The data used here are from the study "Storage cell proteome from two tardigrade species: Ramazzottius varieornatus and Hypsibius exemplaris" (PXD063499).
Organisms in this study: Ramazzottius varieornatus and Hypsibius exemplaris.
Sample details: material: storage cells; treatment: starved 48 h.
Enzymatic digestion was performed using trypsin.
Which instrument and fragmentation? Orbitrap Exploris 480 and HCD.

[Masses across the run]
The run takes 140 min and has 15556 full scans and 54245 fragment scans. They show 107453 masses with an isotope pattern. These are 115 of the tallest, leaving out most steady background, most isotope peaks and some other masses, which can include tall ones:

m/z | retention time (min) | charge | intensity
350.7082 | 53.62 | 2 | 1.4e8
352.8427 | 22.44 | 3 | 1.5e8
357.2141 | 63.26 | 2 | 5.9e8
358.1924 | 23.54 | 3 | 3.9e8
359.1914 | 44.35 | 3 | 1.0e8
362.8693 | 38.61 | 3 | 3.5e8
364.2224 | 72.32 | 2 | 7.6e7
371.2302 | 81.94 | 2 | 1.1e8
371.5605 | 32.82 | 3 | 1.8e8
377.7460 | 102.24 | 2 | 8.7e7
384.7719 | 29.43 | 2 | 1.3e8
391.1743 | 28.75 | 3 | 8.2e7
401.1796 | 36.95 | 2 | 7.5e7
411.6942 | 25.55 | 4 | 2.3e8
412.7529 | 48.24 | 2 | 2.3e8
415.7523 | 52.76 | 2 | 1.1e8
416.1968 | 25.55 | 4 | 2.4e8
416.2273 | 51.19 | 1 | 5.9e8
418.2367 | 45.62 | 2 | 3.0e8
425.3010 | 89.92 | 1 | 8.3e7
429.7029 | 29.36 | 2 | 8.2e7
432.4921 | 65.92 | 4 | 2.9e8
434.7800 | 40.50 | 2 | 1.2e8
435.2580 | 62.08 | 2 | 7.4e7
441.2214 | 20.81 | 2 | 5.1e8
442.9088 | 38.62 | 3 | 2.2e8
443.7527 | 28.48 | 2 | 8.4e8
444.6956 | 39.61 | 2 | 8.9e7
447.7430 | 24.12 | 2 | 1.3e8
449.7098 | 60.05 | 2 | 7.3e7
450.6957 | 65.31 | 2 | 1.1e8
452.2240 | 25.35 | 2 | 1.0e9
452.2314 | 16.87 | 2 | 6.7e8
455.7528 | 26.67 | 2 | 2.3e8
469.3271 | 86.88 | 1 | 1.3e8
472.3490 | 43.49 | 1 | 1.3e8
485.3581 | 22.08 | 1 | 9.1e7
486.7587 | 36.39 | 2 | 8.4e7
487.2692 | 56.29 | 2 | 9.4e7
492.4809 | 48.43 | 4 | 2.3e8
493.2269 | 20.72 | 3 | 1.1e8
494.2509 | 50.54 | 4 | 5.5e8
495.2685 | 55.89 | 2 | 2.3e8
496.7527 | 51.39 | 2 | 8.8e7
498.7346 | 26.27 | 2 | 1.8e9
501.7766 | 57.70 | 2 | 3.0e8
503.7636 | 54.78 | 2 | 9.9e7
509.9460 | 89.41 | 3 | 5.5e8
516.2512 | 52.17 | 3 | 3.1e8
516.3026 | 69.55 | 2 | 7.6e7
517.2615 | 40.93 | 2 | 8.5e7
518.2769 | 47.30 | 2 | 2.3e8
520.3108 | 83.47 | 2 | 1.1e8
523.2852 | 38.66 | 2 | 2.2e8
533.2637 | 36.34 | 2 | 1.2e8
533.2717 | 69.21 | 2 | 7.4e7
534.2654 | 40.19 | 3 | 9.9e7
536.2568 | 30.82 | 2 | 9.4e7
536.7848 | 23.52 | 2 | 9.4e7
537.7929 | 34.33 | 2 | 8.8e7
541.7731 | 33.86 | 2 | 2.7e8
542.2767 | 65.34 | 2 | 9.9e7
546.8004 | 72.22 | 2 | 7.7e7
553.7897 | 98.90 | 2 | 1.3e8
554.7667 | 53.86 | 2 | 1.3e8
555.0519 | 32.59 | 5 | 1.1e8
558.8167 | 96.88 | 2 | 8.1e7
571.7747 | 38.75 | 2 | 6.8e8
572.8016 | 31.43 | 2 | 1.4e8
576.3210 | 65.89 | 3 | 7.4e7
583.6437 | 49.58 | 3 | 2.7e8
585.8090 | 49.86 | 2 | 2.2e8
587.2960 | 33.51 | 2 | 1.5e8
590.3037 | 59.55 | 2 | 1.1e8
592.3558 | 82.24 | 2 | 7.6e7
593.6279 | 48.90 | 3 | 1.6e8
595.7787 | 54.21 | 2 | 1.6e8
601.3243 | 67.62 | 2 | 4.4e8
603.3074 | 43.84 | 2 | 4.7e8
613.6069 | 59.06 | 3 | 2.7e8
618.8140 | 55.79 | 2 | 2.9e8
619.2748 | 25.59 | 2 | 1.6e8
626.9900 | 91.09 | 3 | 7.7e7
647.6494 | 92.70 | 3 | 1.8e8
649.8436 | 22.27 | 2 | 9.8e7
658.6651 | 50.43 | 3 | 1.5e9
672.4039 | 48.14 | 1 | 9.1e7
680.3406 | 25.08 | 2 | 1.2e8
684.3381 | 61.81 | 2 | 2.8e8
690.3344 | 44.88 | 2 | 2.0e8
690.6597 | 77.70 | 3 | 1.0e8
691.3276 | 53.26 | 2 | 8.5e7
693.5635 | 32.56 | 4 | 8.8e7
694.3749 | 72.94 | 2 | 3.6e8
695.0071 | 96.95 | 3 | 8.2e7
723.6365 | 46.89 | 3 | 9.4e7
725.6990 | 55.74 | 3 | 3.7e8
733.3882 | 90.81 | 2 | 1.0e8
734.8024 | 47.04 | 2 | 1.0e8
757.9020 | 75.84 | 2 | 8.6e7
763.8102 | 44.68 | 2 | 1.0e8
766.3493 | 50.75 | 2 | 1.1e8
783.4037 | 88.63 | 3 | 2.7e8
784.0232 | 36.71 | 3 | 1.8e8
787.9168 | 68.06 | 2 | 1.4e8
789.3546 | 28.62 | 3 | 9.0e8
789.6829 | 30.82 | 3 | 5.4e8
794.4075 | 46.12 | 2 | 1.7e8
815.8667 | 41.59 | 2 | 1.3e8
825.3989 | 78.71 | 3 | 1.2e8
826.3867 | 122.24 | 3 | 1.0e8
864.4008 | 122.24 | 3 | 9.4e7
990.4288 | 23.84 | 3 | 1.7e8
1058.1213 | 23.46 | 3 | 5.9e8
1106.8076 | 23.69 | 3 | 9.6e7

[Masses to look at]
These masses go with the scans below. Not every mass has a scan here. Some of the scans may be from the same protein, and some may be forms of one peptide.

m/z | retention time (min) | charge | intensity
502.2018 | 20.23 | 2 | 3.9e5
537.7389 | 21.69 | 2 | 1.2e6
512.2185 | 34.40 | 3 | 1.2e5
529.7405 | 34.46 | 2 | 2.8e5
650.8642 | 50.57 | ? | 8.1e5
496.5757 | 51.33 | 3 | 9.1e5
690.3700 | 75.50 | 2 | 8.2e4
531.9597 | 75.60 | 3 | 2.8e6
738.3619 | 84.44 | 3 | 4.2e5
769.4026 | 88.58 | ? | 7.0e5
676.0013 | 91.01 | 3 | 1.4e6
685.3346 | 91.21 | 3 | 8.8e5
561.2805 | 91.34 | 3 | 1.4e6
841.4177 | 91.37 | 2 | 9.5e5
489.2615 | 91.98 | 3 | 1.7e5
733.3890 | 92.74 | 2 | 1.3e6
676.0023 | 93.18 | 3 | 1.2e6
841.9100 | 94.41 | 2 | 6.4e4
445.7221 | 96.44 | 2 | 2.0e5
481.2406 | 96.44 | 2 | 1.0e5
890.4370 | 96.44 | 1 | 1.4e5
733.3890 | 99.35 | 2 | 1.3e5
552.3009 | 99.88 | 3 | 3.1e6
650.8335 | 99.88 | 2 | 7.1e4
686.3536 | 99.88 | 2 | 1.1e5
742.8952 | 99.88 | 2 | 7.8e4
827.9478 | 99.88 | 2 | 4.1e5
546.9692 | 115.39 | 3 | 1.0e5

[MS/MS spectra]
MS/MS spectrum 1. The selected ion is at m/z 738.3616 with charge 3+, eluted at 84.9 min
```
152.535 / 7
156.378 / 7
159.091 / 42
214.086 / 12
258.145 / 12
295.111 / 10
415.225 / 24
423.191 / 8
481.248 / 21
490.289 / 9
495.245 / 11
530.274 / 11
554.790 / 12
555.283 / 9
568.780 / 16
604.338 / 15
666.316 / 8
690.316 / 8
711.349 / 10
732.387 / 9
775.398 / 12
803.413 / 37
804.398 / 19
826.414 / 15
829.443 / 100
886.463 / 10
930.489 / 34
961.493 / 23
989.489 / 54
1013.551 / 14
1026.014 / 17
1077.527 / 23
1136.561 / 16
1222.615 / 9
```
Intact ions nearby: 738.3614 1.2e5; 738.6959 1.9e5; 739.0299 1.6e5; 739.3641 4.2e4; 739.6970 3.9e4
Candidate: YPDRTGLWFM[Oxidation]TPQNTLEK, confident, 99%
Fragment ions:
imm. W: 159.091
y2-H2O: 258.145
internal-FM[Oxidation]: 295.111
y7 2+: 415.225
y4: 490.289
b8 2+: 495.245
b9 2+: 568.780
y5: 604.338
b6: 690.316
y6: 732.387
b7: 803.413
y7: 829.443
y8: 930.489
a8: 961.493
b8: 989.489
y9: 1077.527
b9: 1136.561

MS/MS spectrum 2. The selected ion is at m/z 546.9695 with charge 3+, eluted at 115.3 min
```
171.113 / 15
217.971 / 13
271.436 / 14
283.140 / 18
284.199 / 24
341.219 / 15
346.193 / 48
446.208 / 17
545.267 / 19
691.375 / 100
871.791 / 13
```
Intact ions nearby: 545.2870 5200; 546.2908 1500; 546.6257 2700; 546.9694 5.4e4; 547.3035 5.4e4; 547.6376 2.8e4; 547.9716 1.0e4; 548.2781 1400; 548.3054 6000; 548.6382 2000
Candidate: GLLAVIYSMPGQYVK, possible, 60%
Fragment ions:
b2: 171.113
internal-PGQ: 283.140
b3: 284.199
y6 2+: 346.193
y6: 691.375

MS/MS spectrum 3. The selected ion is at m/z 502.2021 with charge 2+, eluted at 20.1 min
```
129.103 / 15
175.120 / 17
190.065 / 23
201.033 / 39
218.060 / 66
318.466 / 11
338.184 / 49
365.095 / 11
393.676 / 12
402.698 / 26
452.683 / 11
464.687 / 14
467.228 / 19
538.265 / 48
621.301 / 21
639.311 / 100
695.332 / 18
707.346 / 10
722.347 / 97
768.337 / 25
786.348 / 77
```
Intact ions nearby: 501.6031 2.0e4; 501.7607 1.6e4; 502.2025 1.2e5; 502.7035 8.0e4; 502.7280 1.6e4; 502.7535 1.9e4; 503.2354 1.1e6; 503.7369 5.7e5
Candidate: GC[Carbamidomethyl]M[Oxidation]TAEYR, confident, 99%
Fragment ions:
y1: 175.120
a2: 190.065
b2: 218.060
y2: 338.184
b3: 365.095
y6 2+: 393.676
y7-H2O 2+: 464.687
y3: 467.228
y4: 538.265
y5-H2O: 621.301
y5: 639.311
y6-CH4SO: 722.347
y6-H2O: 768.337
y6: 786.348

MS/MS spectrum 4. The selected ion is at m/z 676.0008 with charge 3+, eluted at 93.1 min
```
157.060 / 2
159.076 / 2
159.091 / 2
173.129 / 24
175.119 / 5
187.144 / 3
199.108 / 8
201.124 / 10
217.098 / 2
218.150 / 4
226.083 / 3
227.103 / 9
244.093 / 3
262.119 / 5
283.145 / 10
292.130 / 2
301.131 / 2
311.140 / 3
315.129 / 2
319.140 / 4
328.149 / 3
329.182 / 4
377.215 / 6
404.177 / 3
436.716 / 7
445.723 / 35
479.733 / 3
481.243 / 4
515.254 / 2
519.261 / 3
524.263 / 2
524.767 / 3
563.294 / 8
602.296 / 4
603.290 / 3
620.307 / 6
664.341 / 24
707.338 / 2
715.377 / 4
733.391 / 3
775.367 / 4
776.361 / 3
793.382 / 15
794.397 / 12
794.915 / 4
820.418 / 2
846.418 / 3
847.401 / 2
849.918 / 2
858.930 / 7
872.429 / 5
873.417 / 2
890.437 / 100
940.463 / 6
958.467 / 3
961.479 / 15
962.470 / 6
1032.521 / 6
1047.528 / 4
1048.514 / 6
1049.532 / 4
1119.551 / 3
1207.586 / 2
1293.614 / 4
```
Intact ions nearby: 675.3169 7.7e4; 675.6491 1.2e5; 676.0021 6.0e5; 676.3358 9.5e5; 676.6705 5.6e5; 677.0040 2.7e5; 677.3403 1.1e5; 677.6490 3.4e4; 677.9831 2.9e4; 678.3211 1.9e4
Candidate: SLQW[Trp->Kynurenin]TISSSAAPETWTTR, probable, 90%
Fragment ions:
internal-SA: 159.076
imm. W: 159.091
a2: 173.129
y1: 175.119
internal-PE-CO: 199.108
b2: 201.124
internal-PE: 227.103
internal-W[Trp->Kynurenin]T: 292.130
internal-QW[Trp->Kynurenin]: 319.140
internal-PET: 328.149
b3: 329.182
y3: 377.215
y7-H2O 2+: 436.716
y7 2+: 445.723
y8 2+: 481.243
b4: 519.261
y4: 563.294
b5-H2O: 602.296
b5: 620.307
y5: 664.341
b6-H2O: 715.377
b6: 733.391
y6-H2O: 775.367
y6-NH3: 776.361
y6: 793.382
b7: 820.418
y7-H2O: 872.429
y7-NH3: 873.417
y7: 890.437
y8: 961.479
y9: 1032.521
b10-H2O: 1047.528
b10-NH3: 1048.514
y10: 1119.551
y12: 1293.614

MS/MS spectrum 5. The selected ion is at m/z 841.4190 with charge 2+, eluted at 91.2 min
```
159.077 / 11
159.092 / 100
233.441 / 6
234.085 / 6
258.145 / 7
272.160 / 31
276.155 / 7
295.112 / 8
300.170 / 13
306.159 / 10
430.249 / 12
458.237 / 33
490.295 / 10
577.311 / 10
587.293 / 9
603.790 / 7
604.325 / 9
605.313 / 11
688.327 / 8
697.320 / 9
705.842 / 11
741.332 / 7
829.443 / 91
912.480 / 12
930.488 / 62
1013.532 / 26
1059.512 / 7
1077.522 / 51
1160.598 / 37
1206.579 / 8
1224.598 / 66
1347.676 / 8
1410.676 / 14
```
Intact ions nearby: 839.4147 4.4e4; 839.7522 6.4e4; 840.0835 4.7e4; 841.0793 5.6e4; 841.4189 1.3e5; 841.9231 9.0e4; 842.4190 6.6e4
Compared with scan 1, this peptide measures about 531.24 Da lighter. The peaks in common include that scan's y4, y5, y7, y8 and y9. Shifted by that mass: scan 1's b6 to 159.077 (b2 here), b9 to 605.313 (b5 here).
Candidate: TGLWFM[Oxidation]TPQNTLEK, confident, 99%
Fragment ions:
b2: 159.077
imm. W: 159.092
y2-H2O: 258.145
b3: 272.160
y2: 276.155
internal-FM[Oxidation]: 295.112
internal-LW: 300.170
a4: 430.249
b4: 458.237
y4: 490.295
a5: 577.311
b5-H2O: 587.293
y10-H2O 2+: 603.790
y5: 604.325
b5: 605.313
y11-NH3 2+: 697.320
y11 2+: 705.842
y7: 829.443
y8-H2O: 912.480
y8: 930.488
y9-CH4SO: 1013.532
y9-H2O: 1059.512
y9: 1077.522
y10-CH4SO: 1160.598
y10-H2O: 1206.579
y10: 1224.598
y11: 1410.676

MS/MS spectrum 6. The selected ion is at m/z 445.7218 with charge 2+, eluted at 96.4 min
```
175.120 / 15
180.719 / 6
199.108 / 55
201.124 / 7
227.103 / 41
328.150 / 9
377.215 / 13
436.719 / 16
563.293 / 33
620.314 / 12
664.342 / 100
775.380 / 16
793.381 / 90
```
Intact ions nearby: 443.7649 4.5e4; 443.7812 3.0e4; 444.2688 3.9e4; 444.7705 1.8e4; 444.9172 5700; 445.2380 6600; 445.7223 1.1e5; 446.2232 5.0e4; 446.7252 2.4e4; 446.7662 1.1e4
Compared with scan 4, this peptide measures about 1135.55 Da lighter. The peaks in common include that scan's y1, y3, y4, y5 and y6.
Candidate: PETWTTR, confident, 99%
Fragment ions:
y1: 175.120
a2: 199.108
b2: 227.103
b3: 328.150
y3: 377.215
precursor-H2O 2+: 436.719
y4: 563.293
y5: 664.342
y6-H2O: 775.380
y6: 793.381

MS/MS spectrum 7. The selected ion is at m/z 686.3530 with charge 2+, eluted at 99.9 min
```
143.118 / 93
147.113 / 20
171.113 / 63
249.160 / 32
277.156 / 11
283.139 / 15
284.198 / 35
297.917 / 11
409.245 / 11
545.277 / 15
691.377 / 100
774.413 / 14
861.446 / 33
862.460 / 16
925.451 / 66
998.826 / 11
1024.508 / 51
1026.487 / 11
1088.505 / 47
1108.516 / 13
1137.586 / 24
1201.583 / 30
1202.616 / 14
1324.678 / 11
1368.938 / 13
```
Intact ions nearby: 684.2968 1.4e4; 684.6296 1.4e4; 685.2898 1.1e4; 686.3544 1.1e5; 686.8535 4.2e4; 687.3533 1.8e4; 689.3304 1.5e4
Candidate: AVIYSM[Oxidation]PGQYVK, confident, 99%
Fragment ions:
a2: 143.118
y1: 147.113
b2: 171.113
internal-IY-CO: 249.160
internal-IY: 277.156
internal-PGQ: 283.139
b3: 284.198
y3: 409.245
internal-PGQYV: 545.277
y6: 691.377
y7-CH4SO: 774.413
y8-CH4SO: 861.446
y8: 925.451
y9-CH4SO: 1024.508
y9: 1088.505
b10-H2O: 1108.516
y10: 1201.583

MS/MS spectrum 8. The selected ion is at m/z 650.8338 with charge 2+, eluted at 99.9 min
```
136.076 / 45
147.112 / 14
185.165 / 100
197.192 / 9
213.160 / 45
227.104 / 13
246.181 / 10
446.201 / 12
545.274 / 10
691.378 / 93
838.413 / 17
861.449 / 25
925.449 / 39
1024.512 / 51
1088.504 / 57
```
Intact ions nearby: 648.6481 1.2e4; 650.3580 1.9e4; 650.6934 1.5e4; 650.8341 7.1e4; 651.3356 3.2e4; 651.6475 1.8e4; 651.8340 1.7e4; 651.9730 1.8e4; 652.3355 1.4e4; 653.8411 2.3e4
Relative to scan 7, this peptide measures about 71.04 Da lighter. The two peak together, so the shorter may have broken off the longer in the ion source. Shared peaks include that scan's y1, y6, y8 and y9. Shifted by that mass: that scan's b3 to 213.160 (b2 here).
Candidate: VIYSM[Oxidation]PGQYVK, confident, 99%
Fragment ions:
imm. Y: 136.076
y1: 147.112
a2: 185.165
b2: 213.160
y2: 246.181
internal-PGQY: 446.201
internal-PGQYV: 545.274
y6: 691.378
y7: 838.413
y8-CH4SO: 861.449
y8: 925.449
y9-CH4SO: 1024.512
y9: 1088.504

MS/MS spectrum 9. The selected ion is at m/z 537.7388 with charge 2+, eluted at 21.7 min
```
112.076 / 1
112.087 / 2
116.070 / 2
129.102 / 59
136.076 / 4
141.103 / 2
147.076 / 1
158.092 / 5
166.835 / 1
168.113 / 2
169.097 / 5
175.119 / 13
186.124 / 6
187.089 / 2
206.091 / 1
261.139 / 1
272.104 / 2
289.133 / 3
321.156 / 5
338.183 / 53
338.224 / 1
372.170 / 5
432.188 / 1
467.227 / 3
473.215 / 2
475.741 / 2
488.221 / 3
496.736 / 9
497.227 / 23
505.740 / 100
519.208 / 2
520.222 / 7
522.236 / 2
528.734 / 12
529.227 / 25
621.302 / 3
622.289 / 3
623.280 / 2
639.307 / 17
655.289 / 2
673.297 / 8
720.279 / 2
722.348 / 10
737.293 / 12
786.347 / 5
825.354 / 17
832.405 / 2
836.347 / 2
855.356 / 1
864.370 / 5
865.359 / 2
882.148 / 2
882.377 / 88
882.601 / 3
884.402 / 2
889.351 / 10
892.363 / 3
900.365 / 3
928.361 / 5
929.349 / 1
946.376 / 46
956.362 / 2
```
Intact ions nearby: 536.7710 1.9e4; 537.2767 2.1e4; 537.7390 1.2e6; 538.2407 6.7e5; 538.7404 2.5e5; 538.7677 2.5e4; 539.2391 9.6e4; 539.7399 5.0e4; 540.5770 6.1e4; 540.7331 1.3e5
Against scan 3, the neutral mass is about 71.07 Da heavier. Shared peaks include that scan's y1, y2, y3, y5 and y6. Moved by the same mass: that scan's b2 to 289.133 (b3 here).
Candidate: KGCM[Oxidation]TAEYR, confident, 99%
Fragment ions:
imm. R-NH3: 112.087
imm. Y: 136.076
y1-NH3: 158.092
b2-H2O: 168.113
b2-NH3: 169.097
y1: 175.119
b2: 186.124
a3: 261.139
b3-NH3: 272.104
b3: 289.133
y2-NH3: 321.156
y2: 338.183
b4-CH4SO: 372.170
y3: 467.227
b5-CH4SO: 473.215
precursor-CH4SO 2+: 505.740
b5-H2O: 519.208
precursor-H2O 2+: 528.734
precursor-NH3 2+: 529.227
y5-H2O: 621.302
y5-NH3: 622.289
y5: 639.307
b7-CH4SO: 673.297
b7-NH3: 720.279
y6-CH4SO: 722.348
b7: 737.293
y6: 786.347
y7-CH4SO: 825.354
y8-CH4SO: 882.377
y7: 889.351
b8: 900.365
y8-H2O: 928.361
y8-NH3: 929.349
y8: 946.376

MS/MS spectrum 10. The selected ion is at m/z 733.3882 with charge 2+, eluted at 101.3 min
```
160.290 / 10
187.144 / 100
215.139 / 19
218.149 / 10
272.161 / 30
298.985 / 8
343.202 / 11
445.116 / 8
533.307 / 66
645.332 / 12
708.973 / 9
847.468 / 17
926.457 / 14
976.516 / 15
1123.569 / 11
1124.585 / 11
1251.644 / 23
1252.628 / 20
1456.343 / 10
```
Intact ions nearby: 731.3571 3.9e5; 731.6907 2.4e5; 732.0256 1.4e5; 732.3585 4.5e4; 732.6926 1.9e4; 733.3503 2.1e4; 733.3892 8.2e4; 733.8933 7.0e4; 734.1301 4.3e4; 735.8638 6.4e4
Candidate: TIGAFESNIPAFAK, confident, 99%
Fragment ions:
a2: 187.144
b2: 215.139
y2: 218.149
b3: 272.161
b4: 343.202
y5: 533.307
y8: 847.468
y9: 976.516
y10: 1123.569
y12: 1251.644

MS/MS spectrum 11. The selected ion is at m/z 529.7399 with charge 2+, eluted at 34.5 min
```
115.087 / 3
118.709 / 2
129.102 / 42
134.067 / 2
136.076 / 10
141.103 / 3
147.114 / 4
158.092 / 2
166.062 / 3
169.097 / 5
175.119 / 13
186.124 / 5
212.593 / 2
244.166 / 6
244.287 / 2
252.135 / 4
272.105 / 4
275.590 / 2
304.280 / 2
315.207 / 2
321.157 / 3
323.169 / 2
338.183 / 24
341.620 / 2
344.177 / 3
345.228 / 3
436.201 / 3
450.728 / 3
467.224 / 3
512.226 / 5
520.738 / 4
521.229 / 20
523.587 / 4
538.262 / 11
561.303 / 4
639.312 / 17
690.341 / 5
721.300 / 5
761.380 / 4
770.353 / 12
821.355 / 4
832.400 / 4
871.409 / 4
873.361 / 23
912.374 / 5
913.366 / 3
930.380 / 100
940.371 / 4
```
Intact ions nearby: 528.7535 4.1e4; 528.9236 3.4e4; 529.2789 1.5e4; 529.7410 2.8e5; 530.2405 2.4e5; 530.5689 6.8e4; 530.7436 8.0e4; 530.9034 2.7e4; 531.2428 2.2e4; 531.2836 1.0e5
Compared with scan 9, the neutral mass is about 16.00 Da lighter. Shared peaks include that scan's b2, y1, y2, y3 and y5. Moved by the same mass: that scan's b7 to 721.300, y6 to 770.353, y7 to 873.361, y8 to 930.380.
Candidate: KGCMTAEYR, confident, 99%
Fragment ions:
imm. Y: 136.076
y1-NH3: 158.092
b2-NH3: 169.097
y1: 175.119
b2: 186.124
b3-NH3: 272.105
y2-NH3: 321.157
y2: 338.183
y3: 467.224
precursor-H2O 2+: 520.738
y4: 538.262
y5: 639.312
b7: 721.300
y6: 770.353
y7: 873.361
y8-H2O: 912.374
y8-NH3: 913.366
y8: 930.380

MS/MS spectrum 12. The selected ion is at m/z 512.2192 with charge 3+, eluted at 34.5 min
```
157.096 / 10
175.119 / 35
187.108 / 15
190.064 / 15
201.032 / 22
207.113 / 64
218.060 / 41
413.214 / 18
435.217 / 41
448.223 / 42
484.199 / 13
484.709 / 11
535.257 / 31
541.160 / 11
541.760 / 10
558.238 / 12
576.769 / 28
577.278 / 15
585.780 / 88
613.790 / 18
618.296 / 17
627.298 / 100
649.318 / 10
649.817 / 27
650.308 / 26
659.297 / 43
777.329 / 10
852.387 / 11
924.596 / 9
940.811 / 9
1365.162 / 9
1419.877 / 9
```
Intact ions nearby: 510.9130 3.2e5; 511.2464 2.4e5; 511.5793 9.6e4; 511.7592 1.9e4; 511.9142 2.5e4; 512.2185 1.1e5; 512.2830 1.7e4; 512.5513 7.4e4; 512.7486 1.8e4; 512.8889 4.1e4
Compared with scan 3, the neutral mass is about 531.25 Da heavier. The peaks in common include scan 3's b2 and y1. Moved by the same mass, divided by the ion's charge: that scan's y6 2+ to 659.297 (y10 2+ here).
Candidate: GC[Carbamidomethyl]M[Oxidation]TAEYRYPDR, probable, 90%
Fragment ions:
y1: 175.119
a2: 190.064
b2: 218.060
y6 2+: 435.217
y8 2+: 535.257
y9 2+: 585.780
y10-CH4SO 2+: 627.298
y10 2+: 659.297

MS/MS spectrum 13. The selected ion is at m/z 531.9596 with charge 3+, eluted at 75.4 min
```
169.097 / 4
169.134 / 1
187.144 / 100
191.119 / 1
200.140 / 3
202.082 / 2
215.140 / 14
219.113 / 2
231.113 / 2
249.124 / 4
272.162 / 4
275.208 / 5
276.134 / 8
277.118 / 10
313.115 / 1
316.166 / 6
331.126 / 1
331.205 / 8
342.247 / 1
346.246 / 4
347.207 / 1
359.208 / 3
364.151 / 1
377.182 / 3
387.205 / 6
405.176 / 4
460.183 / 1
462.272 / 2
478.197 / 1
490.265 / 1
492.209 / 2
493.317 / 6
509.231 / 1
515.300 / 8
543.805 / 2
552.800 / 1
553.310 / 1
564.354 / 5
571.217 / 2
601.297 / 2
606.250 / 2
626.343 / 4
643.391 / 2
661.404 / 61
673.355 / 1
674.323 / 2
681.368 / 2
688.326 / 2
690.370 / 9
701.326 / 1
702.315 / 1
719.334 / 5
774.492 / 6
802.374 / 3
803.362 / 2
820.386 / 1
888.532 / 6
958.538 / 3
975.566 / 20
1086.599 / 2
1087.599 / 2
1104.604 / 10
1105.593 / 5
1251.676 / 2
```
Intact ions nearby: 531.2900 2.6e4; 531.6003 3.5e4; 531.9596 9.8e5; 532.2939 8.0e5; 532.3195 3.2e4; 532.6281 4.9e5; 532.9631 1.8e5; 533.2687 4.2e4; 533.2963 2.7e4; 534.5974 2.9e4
Relative to scan 10, the neutral mass is about 128.10 Da heavier. Recurring here: scan 10's b2 and b3. Shifted by that mass: that scan's y2 to 346.246 (y3 here), y5 to 661.404 (y6 here), y8 to 975.566 (y9 here), y9 to 1104.604 (y10 here), y10 to 1251.676 (y11 here).
Candidate: TIGAFESNIPAFAKK, confident, 99%
Fragment ions:
internal-PA: 169.097
a2: 187.144
internal-AF-CO: 191.119
internal-AK: 200.140
internal-SN: 202.082
b2: 215.140
internal-AF: 219.113
internal-FE-CO: 249.124
b3: 272.162
y2: 275.208
internal-GAF: 276.134
internal-FE: 277.118
internal-ESN-H2O: 313.115
internal-PAF: 316.166
internal-ESN: 331.126
y6 2+: 331.205
y3: 346.246
internal-FAK: 347.207
internal-FES: 364.151
internal-PAFA: 387.205
internal-GAFE: 405.176
a5: 462.272
internal-FESN: 478.197
b5: 490.265
y4: 493.317
internal-PAFAK: 515.300
y10-H2O 2+: 543.805
y5: 564.354
b6-H2O: 601.297
y11 2+: 626.343
y6: 661.404
y13-H2O 2+: 681.368
b7-H2O: 688.326
y13 2+: 690.370
y7: 774.492
b8-H2O: 802.374
b8-NH3: 803.362
b8: 820.386
y8: 888.532
y9-NH3: 958.538
y9: 975.566
y10-H2O: 1086.599
y10-H2O iso1: 1087.599
y10: 1104.604
y11: 1251.676

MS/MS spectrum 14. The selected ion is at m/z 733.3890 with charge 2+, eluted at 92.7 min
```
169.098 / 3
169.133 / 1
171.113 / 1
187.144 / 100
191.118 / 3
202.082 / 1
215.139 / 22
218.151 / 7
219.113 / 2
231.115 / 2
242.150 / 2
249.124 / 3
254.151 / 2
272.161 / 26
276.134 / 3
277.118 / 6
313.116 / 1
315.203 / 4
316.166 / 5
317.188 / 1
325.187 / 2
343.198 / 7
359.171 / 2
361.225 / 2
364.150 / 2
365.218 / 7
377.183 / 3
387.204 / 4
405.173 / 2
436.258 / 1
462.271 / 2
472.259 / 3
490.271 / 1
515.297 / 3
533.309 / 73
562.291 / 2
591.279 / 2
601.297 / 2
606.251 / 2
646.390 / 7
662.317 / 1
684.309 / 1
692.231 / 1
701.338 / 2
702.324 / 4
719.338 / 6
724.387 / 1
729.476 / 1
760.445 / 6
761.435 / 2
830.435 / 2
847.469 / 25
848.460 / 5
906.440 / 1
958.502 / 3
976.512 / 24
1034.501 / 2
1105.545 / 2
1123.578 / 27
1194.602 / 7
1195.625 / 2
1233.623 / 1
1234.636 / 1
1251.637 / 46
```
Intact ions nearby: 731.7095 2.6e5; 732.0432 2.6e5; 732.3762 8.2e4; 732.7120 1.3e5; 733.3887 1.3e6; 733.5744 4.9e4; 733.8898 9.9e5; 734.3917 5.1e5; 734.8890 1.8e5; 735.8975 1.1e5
The same precursor as scan 10, but 9 min earlier. Shared peaks include that scan's b3, b4, y2, y5, y8, y9, y10 and y12.
Candidate: TIGAFESNIPAFAK, confident, 99%
Fragment ions:
internal-PA: 169.098
internal-IG: 171.113
a2: 187.144
internal-AF-CO: 191.118
internal-SN: 202.082
b2: 215.139
y2: 218.151
internal-AF: 219.113
internal-IGA: 242.150
internal-FE-CO: 249.124
b3-H2O: 254.151
b3: 272.161
internal-GAF: 276.134
internal-FE: 277.118
a4: 315.203
internal-PAF: 316.166
b4-H2O: 325.187
b4: 343.198
internal-FES: 364.150
y3: 365.218
internal-PAFA: 387.204
y4: 436.258
a5: 462.271
b5-H2O: 472.259
b5: 490.271
y5: 533.309
y10 2+: 562.291
b6-H2O: 601.297
y6: 646.390
precursor-H2O 2+: 724.387
y8-NH3: 830.435
y8: 847.469
y9-H2O: 958.502
y9: 976.512
y10: 1123.578
y12-H2O: 1233.623
y12-H2O iso1: 1234.636
y12: 1251.637

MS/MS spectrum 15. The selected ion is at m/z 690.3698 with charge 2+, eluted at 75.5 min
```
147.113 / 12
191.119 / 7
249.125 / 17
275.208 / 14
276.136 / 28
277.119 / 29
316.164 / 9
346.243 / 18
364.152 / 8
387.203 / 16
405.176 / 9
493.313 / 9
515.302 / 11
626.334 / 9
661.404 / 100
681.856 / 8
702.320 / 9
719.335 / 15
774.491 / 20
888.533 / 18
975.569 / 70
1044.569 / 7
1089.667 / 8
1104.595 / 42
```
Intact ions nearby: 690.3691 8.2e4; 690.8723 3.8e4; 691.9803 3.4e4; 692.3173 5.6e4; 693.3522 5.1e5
Relative to scan 13, this peptide measures about 214.13 Da lighter. Recurring here: that scan's y3, y4, y6, y7, y8, y9, y10 and y11 2+. Shifted by that mass: that scan's b5 to 276.136 (b3 here).
Candidate: GAFESNIPAFAKK, confident, 99%
Fragment ions:
y1: 147.113
internal-FE-CO: 249.125
y2: 275.208
b3: 276.136
internal-FE: 277.119
internal-PAF: 316.164
y3: 346.243
internal-FES: 364.152
internal-PAFA: 387.203
b4: 405.176
y4: 493.313
y11 2+: 626.334
y6: 661.404
precursor-NH3 2+: 681.856
b7-NH3: 702.320
b7: 719.335
y7: 774.491
y8: 888.533
y9: 975.569
y10: 1104.595

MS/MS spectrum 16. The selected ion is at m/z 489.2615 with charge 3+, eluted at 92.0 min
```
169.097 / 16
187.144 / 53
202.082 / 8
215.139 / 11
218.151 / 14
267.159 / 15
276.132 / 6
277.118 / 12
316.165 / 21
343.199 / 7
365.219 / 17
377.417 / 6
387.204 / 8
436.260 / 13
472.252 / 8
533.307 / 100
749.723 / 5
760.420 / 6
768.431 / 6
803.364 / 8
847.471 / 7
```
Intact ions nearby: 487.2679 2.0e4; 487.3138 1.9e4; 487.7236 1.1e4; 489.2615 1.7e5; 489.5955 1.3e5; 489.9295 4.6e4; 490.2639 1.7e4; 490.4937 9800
The same neutral mass as scan 14, in a different charge state. Shared peaks include scan 14's b2, b4, y2, y3, y4, y5 and y8.
Candidate: TIGAFESNIPAFAK, confident, 99%
Fragment ions:
internal-PA: 169.097
a2: 187.144
internal-SN: 202.082
b2: 215.139
y2: 218.151
y5 2+: 267.159
internal-FE: 277.118
internal-PAF: 316.165
b4: 343.199
y3: 365.219
internal-PAFA: 387.204
y4: 436.260
b5-H2O: 472.252
y5: 533.307
b8-NH3: 803.364
y8: 847.471

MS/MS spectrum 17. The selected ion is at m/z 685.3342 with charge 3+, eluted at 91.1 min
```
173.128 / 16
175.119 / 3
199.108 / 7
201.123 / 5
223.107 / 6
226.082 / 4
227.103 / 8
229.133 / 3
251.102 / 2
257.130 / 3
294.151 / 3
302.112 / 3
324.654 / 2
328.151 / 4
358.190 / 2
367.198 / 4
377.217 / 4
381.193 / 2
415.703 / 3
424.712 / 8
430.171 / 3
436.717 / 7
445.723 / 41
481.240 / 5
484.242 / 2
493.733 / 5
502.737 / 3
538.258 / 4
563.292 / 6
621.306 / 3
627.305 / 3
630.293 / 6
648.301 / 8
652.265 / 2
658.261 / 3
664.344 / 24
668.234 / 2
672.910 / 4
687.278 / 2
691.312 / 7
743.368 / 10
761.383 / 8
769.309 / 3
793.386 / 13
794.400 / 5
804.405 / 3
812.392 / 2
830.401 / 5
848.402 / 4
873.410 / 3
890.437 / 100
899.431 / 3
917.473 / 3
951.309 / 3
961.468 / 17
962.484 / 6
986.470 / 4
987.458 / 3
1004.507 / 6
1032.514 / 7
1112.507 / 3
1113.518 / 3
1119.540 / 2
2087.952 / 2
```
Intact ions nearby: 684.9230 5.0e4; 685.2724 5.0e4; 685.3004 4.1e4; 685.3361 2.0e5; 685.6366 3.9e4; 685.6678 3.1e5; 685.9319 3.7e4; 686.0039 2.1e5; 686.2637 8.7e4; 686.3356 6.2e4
Against scan 4, this peptide measures about 28.00 Da heavier. Shared peaks include that scan's y5, y6, y7, y7 2+, y8, y8 2+, y9 and y10. Moved by the same mass: scan 4's b5 to 648.301, b6 to 761.383, b7 to 848.402.
Candidate: SLQW[Dioxidation]TISSSAAPETWTTR, probable, 85%
Fragment ions:
a2: 173.128
y1: 175.119
internal-PE-CO: 199.108
b2: 201.123
internal-PE: 227.103
internal-PET: 328.151
y3: 377.217
y7-H2O 2+: 436.717
y7 2+: 445.723
y8 2+: 481.240
y4: 563.292
b5-H2O: 630.293
b5: 648.301
y5: 664.344
b6-H2O: 743.368
b6: 761.383
y6: 793.386
b7-H2O: 830.401
b7: 848.402
y7-NH3: 873.410
y7: 890.437
y8: 961.468
y9: 1032.514
y10: 1119.540

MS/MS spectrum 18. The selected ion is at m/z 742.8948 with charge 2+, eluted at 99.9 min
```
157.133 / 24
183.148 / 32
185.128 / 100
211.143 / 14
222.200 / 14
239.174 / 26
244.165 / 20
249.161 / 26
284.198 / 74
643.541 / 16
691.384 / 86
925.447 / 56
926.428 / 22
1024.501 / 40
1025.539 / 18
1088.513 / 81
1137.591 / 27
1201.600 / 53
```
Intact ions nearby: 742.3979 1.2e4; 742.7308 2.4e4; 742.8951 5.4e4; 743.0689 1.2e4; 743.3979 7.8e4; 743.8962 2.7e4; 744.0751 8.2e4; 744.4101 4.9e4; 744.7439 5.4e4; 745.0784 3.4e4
Compared with scan 7, the neutral mass is about 113.08 Da heavier. The two peak together, so the shorter may have broken off the longer in the ion source. Shared peaks include that scan's y6, y8, y9 and y10. Moved by the same mass: that scan's b2 to 284.198 (b3 here).
Candidate: LAVIYSM[Oxidation]PGQYVK, probable, 90%
Fragment ions:
a2: 157.133
b2: 185.128
b3: 284.198
y6: 691.384
y8: 925.447
y9: 1088.513
y10: 1201.600

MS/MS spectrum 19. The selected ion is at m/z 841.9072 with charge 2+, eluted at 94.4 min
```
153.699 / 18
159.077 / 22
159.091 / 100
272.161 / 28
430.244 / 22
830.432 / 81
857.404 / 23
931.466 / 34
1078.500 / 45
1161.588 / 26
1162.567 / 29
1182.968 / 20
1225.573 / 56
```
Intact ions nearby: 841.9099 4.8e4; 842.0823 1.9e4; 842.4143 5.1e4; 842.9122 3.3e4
Against scan 5, this peptide measures about 0.98 Da heavier. The peaks in common include scan 5's b2 and b3. Moved by the same mass: that scan's y7 to 830.432, y8 to 931.466, y10 to 1225.573.
Candidate: TGLWFM[Oxidation]TPQN[Deamidated]TLEK, likely, 65%; alternatively TGLWFM[Oxidation]TPQ[Deamidated]NTLEK, unlikely, 20%
These differ only in where the modification sits.
Fragment ions, taking the likeliest candidate:
b2: 159.077
imm. W: 159.091
b3: 272.161
y7: 830.432
y8: 931.466
b9: 1078.500
y10: 1225.573

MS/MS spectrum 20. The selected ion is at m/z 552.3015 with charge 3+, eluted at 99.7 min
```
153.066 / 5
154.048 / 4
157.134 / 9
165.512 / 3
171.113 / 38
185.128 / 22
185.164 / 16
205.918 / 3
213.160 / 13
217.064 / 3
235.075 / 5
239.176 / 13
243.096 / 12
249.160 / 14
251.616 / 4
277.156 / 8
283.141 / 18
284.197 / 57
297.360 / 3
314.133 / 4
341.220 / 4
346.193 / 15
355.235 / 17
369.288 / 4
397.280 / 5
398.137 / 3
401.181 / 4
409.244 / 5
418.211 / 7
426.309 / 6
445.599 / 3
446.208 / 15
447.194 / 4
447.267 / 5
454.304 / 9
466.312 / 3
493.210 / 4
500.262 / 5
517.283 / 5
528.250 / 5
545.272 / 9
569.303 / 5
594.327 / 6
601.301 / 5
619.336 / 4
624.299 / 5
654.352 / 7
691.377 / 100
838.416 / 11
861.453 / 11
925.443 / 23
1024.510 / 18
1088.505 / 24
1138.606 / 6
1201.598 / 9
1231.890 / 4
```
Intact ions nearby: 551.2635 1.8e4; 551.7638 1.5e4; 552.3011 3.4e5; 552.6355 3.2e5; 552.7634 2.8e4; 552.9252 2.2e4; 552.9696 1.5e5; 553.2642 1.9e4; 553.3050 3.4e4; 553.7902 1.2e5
Compared with scan 18, this peptide measures about 170.11 Da heavier. The two peak together, so the shorter may have broken off the longer in the ion source. Shared peaks include that scan's y6, y8, y9 and y10. Shifted by that mass: that scan's b2 to 355.235 (b4 here), b3 to 454.304 (b5 here).
Candidate: GLLAVIYSM[Oxidation]PGQYVK, confident, 99%
Fragment ions:
internal-LA-CO: 157.134
b2: 171.113
internal-LA: 185.128
internal-VI-CO: 185.164
internal-VI: 213.160
internal-SM[Oxidation]-H2O: 217.064
internal-SM[Oxidation]: 235.075
internal-IY-CO: 249.160
internal-IY: 277.156
internal-PGQ: 283.141
b3: 284.197
y6 2+: 346.193
b4: 355.235
internal-LLAV: 397.280
internal-YSM[Oxidation]: 398.137
y3: 409.244
a5: 426.309
b5: 454.304
internal-PGQYV: 545.272
y10-CH4SO 2+: 569.303
y5: 594.327
y10 2+: 601.301
y6: 691.377
y7: 838.416
y8-CH4SO: 861.453
y8: 925.443
y9-CH4SO: 1024.510
y9: 1088.505
y10: 1201.598

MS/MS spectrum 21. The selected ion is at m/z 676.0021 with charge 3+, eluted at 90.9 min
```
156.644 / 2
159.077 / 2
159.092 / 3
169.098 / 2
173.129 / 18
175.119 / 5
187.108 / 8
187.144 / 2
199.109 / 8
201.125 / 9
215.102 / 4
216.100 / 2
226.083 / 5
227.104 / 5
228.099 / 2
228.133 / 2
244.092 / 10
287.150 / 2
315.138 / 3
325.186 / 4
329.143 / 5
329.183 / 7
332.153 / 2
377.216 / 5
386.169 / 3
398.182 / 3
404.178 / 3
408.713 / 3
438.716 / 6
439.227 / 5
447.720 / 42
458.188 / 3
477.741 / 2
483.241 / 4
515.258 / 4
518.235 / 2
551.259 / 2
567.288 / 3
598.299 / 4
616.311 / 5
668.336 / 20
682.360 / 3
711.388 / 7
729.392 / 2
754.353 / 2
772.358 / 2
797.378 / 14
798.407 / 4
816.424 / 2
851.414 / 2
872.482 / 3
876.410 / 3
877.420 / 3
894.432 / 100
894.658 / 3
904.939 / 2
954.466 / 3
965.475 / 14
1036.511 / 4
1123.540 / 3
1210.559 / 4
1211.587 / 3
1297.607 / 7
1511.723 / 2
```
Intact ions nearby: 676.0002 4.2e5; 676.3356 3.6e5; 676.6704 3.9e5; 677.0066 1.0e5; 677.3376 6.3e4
The same precursor as scan 4, but 2 min earlier. A modification may sit on another residue here, which would move the fragments between the two sites. The peaks in common include that scan's b2, b3, y1 and y3.
Candidate: SLQWTISSSAAPETW[Trp->Kynurenin]TTR, probable, 90%
Fragment ions:
internal-SA: 159.077
imm. W: 159.092
internal-AP: 169.098
a2: 173.129
y1: 175.119
internal-PE-CO: 199.109
b2: 201.125
internal-PE: 227.104
b3: 329.183
y3: 377.216
y7-H2O 2+: 438.716
y7 2+: 447.720
y8 2+: 483.241
b4: 515.258
y4: 567.288
b5-H2O: 598.299
b5: 616.311
y5: 668.336
b6-H2O: 711.388
b6: 729.392
y6: 797.378
b7-H2O: 798.407
b7: 816.424
y7-H2O: 876.410
y7-NH3: 877.420
y7: 894.432
y16-NH3 2+: 904.939
y8: 965.475
y9: 1036.511
y10: 1123.540
y11: 1210.559
b12-H2O: 1211.587
y12: 1297.607
y14: 1511.723

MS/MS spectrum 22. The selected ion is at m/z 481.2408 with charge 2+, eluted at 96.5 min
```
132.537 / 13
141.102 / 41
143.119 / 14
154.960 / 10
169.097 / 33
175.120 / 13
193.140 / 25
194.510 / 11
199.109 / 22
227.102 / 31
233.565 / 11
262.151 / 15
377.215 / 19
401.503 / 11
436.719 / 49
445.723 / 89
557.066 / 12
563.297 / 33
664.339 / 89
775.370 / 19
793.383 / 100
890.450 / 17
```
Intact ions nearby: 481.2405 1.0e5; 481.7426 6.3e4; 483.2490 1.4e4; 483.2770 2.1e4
Relative to scan 6, the neutral mass is about 71.04 Da heavier. The two peak together, so the shorter may have broken off the longer in the ion source. Recurring here: scan 6's y1, y3, y4, y5 and y6.
Candidate: APETWTTR, confident, 99%
Fragment ions:
a2: 141.102
b2: 169.097
y1: 175.120
internal-PE-CO: 199.109
internal-PE: 227.102
y3: 377.215
y7-H2O 2+: 436.719
y7 2+: 445.723
y4: 563.297
y5: 664.339
y6-H2O: 775.370
y6: 793.383
y7: 890.450

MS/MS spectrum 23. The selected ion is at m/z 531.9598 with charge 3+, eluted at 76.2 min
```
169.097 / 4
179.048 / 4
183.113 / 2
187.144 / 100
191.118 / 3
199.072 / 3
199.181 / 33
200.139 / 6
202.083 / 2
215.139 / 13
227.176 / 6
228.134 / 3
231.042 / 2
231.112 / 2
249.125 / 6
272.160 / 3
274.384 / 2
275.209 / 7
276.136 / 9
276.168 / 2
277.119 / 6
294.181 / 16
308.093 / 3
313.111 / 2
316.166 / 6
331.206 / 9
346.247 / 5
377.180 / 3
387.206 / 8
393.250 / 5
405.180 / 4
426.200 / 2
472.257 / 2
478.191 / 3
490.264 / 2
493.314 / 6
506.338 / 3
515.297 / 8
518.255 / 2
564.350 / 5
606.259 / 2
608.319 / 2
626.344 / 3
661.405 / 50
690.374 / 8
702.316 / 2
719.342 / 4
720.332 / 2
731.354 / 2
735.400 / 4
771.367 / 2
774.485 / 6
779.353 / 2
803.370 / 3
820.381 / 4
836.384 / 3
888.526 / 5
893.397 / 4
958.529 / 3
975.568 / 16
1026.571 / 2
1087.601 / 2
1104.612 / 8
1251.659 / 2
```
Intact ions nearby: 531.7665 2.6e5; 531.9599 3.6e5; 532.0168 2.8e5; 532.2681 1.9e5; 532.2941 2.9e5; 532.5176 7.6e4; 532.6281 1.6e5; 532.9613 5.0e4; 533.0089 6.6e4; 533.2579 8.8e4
The same precursor as scan 13. Recurring here: scan 13's y6 2+, y7, y8, y9, y10, y11, y11 2+ and y13 2+.
Candidate: TIGAFESNIPAFAKK, confident, 99%
Fragment ions:
internal-PA: 169.097
a2: 187.144
internal-AK: 200.139
internal-SN: 202.083
b2: 215.139
internal-NI: 228.134
internal-FE-CO: 249.125
b3: 272.160
y2: 275.209
internal-GAF: 276.136
internal-FE: 277.119
internal-PAF: 316.166
y6 2+: 331.206
y3: 346.247
internal-PAFA: 387.206
internal-GAFE: 405.180
b5-H2O: 472.257
internal-FESN: 478.191
b5: 490.264
y4: 493.314
internal-PAFAK: 515.297
y5: 564.350
y11 2+: 626.344
y6: 661.405
y13 2+: 690.374
y7: 774.485
b8-NH3: 803.370
b8: 820.381
y8: 888.526
y9-NH3: 958.529
y9: 975.568
y10: 1104.612
y11: 1251.659

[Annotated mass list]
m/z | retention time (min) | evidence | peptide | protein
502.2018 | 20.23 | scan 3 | GC[Carbamidomethyl]M[Oxidation]TAEYR | Vitellogenin (A0A1D1UL42)
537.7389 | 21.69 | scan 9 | KGCM[Oxidation]TAEYR | Vitellogenin (A0A1D1UL42)
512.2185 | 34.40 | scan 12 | GC[Carbamidomethyl]M[Oxidation]TAEYRYPDR | Vitellogenin (A0A1D1UL42)
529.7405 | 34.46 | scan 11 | KGCMTAEYR | Vitellogenin (A0A1D1UL42)
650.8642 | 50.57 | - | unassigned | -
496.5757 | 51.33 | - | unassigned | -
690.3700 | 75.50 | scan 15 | GAFESNIPAFAKK | Vitellogenin (A0A1D1UL42)
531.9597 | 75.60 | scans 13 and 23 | TIGAFESNIPAFAKK | Vitellogenin (A0A1D1UL42)
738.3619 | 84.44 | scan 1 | YPDRTGLWFM[Oxidation]TPQNTLEK | Vitellogenin (A0A1D1UL42)
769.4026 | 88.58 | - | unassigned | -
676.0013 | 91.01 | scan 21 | SLQWTISSSAAPETW[Trp->Kynurenin]TTR | Vitellogenin (A0A1D1UL42)
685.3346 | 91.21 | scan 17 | SLQW[Dioxidation]TISSSAAPETWTTR | Vitellogenin (A0A1D1UL42)
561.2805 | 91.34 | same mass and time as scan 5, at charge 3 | TGLWFM[Oxidation]TPQNTLEK | Vitellogenin (A0A1D1UL42)
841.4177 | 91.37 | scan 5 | TGLWFM[Oxidation]TPQNTLEK | Vitellogenin (A0A1D1UL42)
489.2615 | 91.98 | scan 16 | TIGAFESNIPAFAK | Vitellogenin (A0A1D1UL42)
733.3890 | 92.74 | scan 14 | TIGAFESNIPAFAK | Vitellogenin (A0A1D1UL42)
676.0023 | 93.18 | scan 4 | SLQW[Trp->Kynurenin]TISSSAAPETWTTR | Vitellogenin (A0A1D1UL42)
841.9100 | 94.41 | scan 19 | TGLWFM[Oxidation]TPQN[Deamidated]TLEK (site uncertain) | Vitellogenin (A0A1D1UL42)
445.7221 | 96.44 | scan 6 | PETWTTR | Vitellogenin (A0A1D1UL42)
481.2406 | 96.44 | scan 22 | APETWTTR | Vitellogenin (A0A1D1UL42)
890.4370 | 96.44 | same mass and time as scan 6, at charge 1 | PETWTTR | Vitellogenin (A0A1D1UL42)
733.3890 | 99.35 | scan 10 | TIGAFESNIPAFAK | Vitellogenin (A0A1D1UL42)
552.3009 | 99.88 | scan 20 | GLLAVIYSM[Oxidation]PGQYVK | Vitellogenin (A0A1D1UL42)
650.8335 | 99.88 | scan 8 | VIYSM[Oxidation]PGQYVK | Vitellogenin (A0A1D1UL42)
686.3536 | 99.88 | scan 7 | AVIYSM[Oxidation]PGQYVK | Vitellogenin (A0A1D1UL42)
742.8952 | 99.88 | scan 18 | LAVIYSM[Oxidation]PGQYVK | Vitellogenin (A0A1D1UL42)
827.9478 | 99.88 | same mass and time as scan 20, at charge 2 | GLLAVIYSM[Oxidation]PGQYVK | Vitellogenin (A0A1D1UL42)
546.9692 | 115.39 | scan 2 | GLLAVIYSMPGQYVK (uncertain) | Vitellogenin (A0A1D1UL42), if the peptide is right

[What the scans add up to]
- Scans 1, 3, 4, 5, 6, 7, 8, 9, 10, 11, 12, 13, 14, 15, 16, 17, 18, 19, 20, 21, 22 and 23: 15 peptides of Vitellogenin (RvY_01073-1, A0A1D1UL42). These scans cover residues 1289-1362 of its 1785 residues. Scan 2 may belong here too.